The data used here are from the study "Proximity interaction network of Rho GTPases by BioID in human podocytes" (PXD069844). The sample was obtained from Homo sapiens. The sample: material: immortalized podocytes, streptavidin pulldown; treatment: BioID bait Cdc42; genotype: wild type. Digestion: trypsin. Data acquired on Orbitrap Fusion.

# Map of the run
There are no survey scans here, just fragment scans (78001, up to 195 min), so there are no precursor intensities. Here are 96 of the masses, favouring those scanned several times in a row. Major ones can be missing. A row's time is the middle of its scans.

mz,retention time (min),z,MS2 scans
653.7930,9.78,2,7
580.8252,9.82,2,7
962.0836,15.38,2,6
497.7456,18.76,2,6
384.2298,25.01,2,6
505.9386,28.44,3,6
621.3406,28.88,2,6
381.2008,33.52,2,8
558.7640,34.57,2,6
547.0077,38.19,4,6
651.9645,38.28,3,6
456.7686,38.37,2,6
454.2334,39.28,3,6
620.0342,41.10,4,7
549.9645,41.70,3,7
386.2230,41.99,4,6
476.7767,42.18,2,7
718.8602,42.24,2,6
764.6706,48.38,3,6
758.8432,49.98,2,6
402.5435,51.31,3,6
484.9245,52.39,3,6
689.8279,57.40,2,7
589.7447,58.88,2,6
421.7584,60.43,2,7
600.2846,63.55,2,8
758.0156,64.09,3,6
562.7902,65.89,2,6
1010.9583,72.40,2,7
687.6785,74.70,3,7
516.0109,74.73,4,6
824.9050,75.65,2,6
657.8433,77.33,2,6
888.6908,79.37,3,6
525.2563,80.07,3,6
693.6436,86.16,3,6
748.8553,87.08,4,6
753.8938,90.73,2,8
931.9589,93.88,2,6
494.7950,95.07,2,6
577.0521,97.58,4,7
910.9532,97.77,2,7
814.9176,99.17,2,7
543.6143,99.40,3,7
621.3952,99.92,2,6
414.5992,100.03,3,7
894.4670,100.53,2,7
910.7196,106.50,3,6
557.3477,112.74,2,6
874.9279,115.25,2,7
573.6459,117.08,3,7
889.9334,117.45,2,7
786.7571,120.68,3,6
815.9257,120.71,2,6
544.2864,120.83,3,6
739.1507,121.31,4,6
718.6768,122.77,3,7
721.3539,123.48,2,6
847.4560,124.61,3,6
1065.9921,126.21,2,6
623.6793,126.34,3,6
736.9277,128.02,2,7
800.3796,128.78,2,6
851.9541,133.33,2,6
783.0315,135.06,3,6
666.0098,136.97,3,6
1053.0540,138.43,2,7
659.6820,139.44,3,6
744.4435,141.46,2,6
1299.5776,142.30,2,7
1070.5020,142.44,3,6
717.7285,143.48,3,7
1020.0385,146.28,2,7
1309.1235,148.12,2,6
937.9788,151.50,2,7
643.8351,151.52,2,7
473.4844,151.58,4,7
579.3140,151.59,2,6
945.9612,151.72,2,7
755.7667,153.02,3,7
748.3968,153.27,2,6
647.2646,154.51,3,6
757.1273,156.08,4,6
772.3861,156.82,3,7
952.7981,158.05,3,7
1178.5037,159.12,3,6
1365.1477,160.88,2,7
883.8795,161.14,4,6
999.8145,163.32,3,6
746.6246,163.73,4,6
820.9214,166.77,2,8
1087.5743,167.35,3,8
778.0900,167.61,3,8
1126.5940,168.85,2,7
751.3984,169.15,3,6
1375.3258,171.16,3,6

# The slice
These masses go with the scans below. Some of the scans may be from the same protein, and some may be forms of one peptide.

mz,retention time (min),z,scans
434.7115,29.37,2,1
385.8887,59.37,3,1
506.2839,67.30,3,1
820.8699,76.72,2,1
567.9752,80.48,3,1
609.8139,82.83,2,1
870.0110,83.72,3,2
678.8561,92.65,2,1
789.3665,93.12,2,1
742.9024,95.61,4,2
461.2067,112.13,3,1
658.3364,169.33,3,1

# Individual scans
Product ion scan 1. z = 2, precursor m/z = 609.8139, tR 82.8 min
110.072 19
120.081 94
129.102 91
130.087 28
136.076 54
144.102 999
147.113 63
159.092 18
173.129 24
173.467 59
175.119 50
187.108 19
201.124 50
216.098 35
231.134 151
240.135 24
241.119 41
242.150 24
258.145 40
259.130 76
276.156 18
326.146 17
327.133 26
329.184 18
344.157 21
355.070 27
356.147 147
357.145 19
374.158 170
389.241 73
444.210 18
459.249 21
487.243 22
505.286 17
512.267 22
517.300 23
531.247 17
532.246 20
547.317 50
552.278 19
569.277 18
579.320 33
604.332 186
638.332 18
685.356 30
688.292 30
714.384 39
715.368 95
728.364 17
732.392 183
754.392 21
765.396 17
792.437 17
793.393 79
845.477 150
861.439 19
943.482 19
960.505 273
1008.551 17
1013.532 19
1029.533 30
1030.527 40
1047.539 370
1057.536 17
Proposed peptides: {"QLSSELGDLEK": "fairly high"}
Source protein: Homeobox protein Nkx-3.1 (NKX3-1, Q99801)
Assigned peaks: 147.113 -> y1, 276.156 -> y2, 389.241 -> y3, 242.150 -> b2, 329.184 -> b3, 715.368 -> b7, 943.482 -> b9, 129.102 -> y1-H2O, 130.087 -> y1-NH3, 258.145 -> y2-H2O, 259.130 -> y2-NH3, 487.243 -> y4-NH3

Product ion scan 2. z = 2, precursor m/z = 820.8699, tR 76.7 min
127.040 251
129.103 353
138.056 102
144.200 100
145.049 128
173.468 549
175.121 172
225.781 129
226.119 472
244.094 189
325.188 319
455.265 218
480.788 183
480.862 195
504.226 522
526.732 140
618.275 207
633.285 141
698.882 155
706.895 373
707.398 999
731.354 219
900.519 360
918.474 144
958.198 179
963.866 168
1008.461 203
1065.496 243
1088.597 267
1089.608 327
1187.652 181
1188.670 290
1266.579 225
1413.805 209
Proposed peptides: {"SSSLNSGNYLNPAC[Carboxymethyl]R": "fairly high"}
Source protein: Sex comb on midleg-like protein 2 (SCML2, Q9UQR0)
Assigned peaks: 175.121 -> y1, 504.226 -> y4, 618.275 -> y5, 731.354 -> y6, 1008.461 -> y8, 1065.496 -> y9, 1266.579 -> y11, 633.285 -> b7, 244.094 -> b3-H2O, 325.188 -> int. LNP

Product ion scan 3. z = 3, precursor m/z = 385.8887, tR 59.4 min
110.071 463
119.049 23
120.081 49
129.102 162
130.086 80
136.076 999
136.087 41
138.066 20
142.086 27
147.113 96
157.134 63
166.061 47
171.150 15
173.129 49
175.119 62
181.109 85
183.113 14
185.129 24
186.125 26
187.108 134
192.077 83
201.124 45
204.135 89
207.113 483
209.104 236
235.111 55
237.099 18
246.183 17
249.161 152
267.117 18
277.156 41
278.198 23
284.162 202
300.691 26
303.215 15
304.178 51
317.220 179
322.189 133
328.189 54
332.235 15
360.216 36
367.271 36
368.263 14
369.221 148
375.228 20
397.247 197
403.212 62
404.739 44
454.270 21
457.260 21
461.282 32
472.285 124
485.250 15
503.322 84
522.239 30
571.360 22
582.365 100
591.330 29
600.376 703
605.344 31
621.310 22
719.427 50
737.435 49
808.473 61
Proposed peptides: not identified

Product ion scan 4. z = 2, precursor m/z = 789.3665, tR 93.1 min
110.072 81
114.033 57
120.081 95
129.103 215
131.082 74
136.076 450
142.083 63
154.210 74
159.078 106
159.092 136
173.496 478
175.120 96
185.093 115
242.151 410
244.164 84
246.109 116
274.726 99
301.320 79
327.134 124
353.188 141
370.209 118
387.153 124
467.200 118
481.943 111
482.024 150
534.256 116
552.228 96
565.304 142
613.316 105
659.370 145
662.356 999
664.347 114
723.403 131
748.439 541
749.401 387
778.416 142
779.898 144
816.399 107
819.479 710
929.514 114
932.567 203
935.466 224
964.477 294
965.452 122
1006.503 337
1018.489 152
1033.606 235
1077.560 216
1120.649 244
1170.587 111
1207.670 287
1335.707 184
Proposed peptides: {"SASYYAWSPPGTYK": "fairly high"}
Source protein: Immunoglobulin-like domain-containing receptor 2 (ILDR2, Q71H61)
Assigned peaks: 565.304 -> y5, 662.356 -> y6, 935.466 -> y8, 1006.503 -> y9, 159.078 -> b2, 246.109 -> b3, 129.103 -> y1-H2O, 131.082 -> a2, 136.076 -> immonium Y, 159.092 -> immonium W

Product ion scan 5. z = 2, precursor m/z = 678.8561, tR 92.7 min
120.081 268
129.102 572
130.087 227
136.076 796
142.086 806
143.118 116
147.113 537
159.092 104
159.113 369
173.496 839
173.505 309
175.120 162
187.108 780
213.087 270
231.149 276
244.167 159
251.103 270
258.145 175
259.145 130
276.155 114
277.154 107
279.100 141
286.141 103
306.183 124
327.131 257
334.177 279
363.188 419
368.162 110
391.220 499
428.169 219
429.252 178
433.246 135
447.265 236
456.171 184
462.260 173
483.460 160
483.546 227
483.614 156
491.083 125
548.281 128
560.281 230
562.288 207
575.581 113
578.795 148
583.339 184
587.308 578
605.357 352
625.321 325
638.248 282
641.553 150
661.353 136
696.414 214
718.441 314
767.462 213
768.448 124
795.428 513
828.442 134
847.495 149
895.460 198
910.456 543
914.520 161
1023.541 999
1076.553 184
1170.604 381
Proposed peptides: {"K[Carboxymethyl]FLDGIYVSEK": "medium"}
Source protein: Large ribosomal subunit protein uL6 (RPL9, P32969), if the peptide is right
Assigned peaks: 147.113 -> y1, 276.155 -> y2, 363.188 -> y3, 462.260 -> y4, 625.321 -> y5, 795.428 -> y7, 910.456 -> y8, 1023.541 -> y9, 1170.604 -> y10, 334.177 -> b2, 447.265 -> b3, 562.288 -> b4, 895.460 -> b7, 129.102 -> y1-H2O, 130.087 -> y1-NH3, 258.145 -> y2-H2O, 429.252 -> b3-H2O, 159.113 -> a1, 306.183 -> a2, 286.141 -> int. LDG, 433.246 -> int. GIYV, 120.081 -> immonium F, 136.076 -> immonium Y

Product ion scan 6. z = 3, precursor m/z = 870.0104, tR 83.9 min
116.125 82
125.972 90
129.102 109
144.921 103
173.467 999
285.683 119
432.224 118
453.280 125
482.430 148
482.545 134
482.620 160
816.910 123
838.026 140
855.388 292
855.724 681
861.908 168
Proposed peptides: no peptide assigned

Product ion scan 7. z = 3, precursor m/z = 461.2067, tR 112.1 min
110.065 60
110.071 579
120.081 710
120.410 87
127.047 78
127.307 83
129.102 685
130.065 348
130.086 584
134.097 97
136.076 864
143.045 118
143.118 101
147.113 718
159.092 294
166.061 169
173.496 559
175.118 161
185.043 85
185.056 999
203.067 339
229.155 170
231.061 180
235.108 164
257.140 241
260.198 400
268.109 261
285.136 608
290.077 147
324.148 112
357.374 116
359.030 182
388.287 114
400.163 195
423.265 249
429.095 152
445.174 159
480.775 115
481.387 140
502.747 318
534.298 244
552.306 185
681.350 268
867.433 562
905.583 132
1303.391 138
Proposed peptides: {"DDFHWEEYLK": "high"}
Source protein: Sex comb on midleg-like protein 2 (SCML2, Q9UQR0)
Assigned peaks: 147.113 -> y1, 260.198 -> y2, 423.265 -> y3, 552.306 -> y4, 681.350 -> y5, 867.433 -> y6, 502.747 -> y7++, 231.061 -> b2, 129.102 -> y1-H2O, 130.086 -> y1-NH3, 534.298 -> y4-H2O, 203.067 -> a2, 257.140 -> int. FH-CO, 285.136 -> int. FH, 324.148 -> int. HW, 400.163 -> int. DFH, 445.174 -> int. WEE, 110.071 -> immonium H, 120.081 -> immonium F, 136.076 -> immonium Y, 159.092 -> immonium W

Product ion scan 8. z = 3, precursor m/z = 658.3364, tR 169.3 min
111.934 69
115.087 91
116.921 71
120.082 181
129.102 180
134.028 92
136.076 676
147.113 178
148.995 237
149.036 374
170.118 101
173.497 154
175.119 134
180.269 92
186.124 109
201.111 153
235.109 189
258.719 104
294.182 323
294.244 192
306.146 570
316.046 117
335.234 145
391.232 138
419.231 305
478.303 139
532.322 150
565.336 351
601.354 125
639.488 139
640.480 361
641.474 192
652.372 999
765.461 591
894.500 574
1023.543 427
Proposed peptides: {"AAYLLGC[Carboxymethyl]SLEELSSAIFK": "high"}
Source protein: Unconventional myosin-XVIIIa (MYO18A, Q92614)
Assigned peaks: 147.113 -> y1, 294.182 -> y2, 478.303 -> y4, 565.336 -> y5, 652.372 -> y6, 765.461 -> y7, 894.500 -> y8, 1023.543 -> y9, 306.146 -> b3, 419.231 -> b4, 532.322 -> b5, 129.102 -> y1-H2O, 115.087 -> a2, 235.109 -> int. AY, 120.082 -> immonium F, 136.076 -> immonium Y

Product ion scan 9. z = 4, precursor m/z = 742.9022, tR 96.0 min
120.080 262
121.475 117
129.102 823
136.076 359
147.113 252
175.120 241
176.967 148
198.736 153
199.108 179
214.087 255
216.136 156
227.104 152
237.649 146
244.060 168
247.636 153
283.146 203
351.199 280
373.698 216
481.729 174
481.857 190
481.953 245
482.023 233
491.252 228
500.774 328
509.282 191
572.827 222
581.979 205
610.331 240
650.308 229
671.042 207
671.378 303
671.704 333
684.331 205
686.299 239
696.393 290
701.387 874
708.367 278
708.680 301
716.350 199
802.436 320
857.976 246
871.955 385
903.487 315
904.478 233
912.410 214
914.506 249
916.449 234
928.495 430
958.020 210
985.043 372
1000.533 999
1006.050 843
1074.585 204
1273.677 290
Proposed peptides: none found

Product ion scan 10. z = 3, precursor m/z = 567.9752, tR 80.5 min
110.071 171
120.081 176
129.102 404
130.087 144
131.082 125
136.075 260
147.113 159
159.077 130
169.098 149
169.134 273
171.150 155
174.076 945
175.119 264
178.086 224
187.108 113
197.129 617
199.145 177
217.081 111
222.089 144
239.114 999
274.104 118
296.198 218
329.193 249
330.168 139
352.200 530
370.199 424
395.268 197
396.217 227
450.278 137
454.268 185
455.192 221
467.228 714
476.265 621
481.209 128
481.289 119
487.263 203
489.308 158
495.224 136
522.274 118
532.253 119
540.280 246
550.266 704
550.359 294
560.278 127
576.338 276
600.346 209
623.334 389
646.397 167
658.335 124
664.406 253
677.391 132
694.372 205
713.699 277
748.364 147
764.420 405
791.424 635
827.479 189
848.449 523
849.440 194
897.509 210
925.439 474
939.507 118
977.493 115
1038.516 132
Proposed peptides: {"EKPLPVIC[Carboxymethyl]STSAASLK": "fairly high"}
Source protein: Sex comb on midleg-like protein 2 (SCML2, Q9UQR0)
Assigned peaks: 147.113 -> y1, 489.308 -> y5, 576.338 -> y6, 677.391 -> y7, 764.420 -> y8, 925.439 -> y9, 1038.516 -> y10, 664.406 -> b6, 129.102 -> y1-H2O, 130.087 -> y1-NH3, 169.098 -> b3-H2O++, 450.278 -> b4-H2O, 646.397 -> b6-H2O

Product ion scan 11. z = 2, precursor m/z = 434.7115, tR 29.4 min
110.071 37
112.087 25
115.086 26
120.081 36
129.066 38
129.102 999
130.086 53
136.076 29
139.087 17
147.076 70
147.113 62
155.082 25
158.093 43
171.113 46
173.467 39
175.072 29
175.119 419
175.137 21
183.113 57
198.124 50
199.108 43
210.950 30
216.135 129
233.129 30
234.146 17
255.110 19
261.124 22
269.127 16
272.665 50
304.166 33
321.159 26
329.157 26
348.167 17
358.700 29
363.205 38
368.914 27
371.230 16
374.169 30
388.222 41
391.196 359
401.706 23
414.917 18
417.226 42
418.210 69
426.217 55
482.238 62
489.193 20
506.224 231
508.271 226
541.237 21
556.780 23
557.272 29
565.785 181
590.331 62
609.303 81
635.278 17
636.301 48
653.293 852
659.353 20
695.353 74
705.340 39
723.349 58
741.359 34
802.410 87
Proposed peptides: unknown

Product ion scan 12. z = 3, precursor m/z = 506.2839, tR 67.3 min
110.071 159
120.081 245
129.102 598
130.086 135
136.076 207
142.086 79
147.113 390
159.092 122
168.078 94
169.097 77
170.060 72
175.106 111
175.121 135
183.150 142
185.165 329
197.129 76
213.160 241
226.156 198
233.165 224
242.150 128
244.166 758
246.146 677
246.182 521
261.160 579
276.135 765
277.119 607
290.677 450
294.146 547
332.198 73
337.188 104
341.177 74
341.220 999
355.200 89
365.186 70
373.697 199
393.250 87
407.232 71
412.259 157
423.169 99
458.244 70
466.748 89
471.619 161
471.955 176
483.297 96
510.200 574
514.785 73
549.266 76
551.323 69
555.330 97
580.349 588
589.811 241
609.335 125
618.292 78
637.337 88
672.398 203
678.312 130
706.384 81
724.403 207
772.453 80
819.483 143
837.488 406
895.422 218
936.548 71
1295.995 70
Proposed peptides: unidentified

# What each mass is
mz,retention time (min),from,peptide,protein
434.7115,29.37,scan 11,unassigned,-
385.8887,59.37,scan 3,unassigned,-
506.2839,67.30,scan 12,unassigned,-
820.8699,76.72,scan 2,SSSLNSGNYLNPAC[Carboxymethyl]R,SCML2
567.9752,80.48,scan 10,EKPLPVIC[Carboxymethyl]STSAASLK,SCML2
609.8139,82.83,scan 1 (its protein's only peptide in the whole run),QLSSELGDLEK,NKX3-1 (rests on one peptide)
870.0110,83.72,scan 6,unassigned,-
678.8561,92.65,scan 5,K[Carboxymethyl]FLDGIYVSEK (uncertain),"RPL9, if the peptide is right"
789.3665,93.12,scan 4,SASYYAWSPPGTYK,ILDR2
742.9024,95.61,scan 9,unassigned,-
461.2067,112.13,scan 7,DDFHWEEYLK,SCML2
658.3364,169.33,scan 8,AAYLLGC[Carboxymethyl]SLEELSSAIFK,MYO18A

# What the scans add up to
- Scans 2, 7 and 10: 3 peptides of Sex comb on midleg-like protein 2 (SCML2, Q9UQR0). These scans cover residues 31-40, 317-332 and 546-560 of its 700 residues.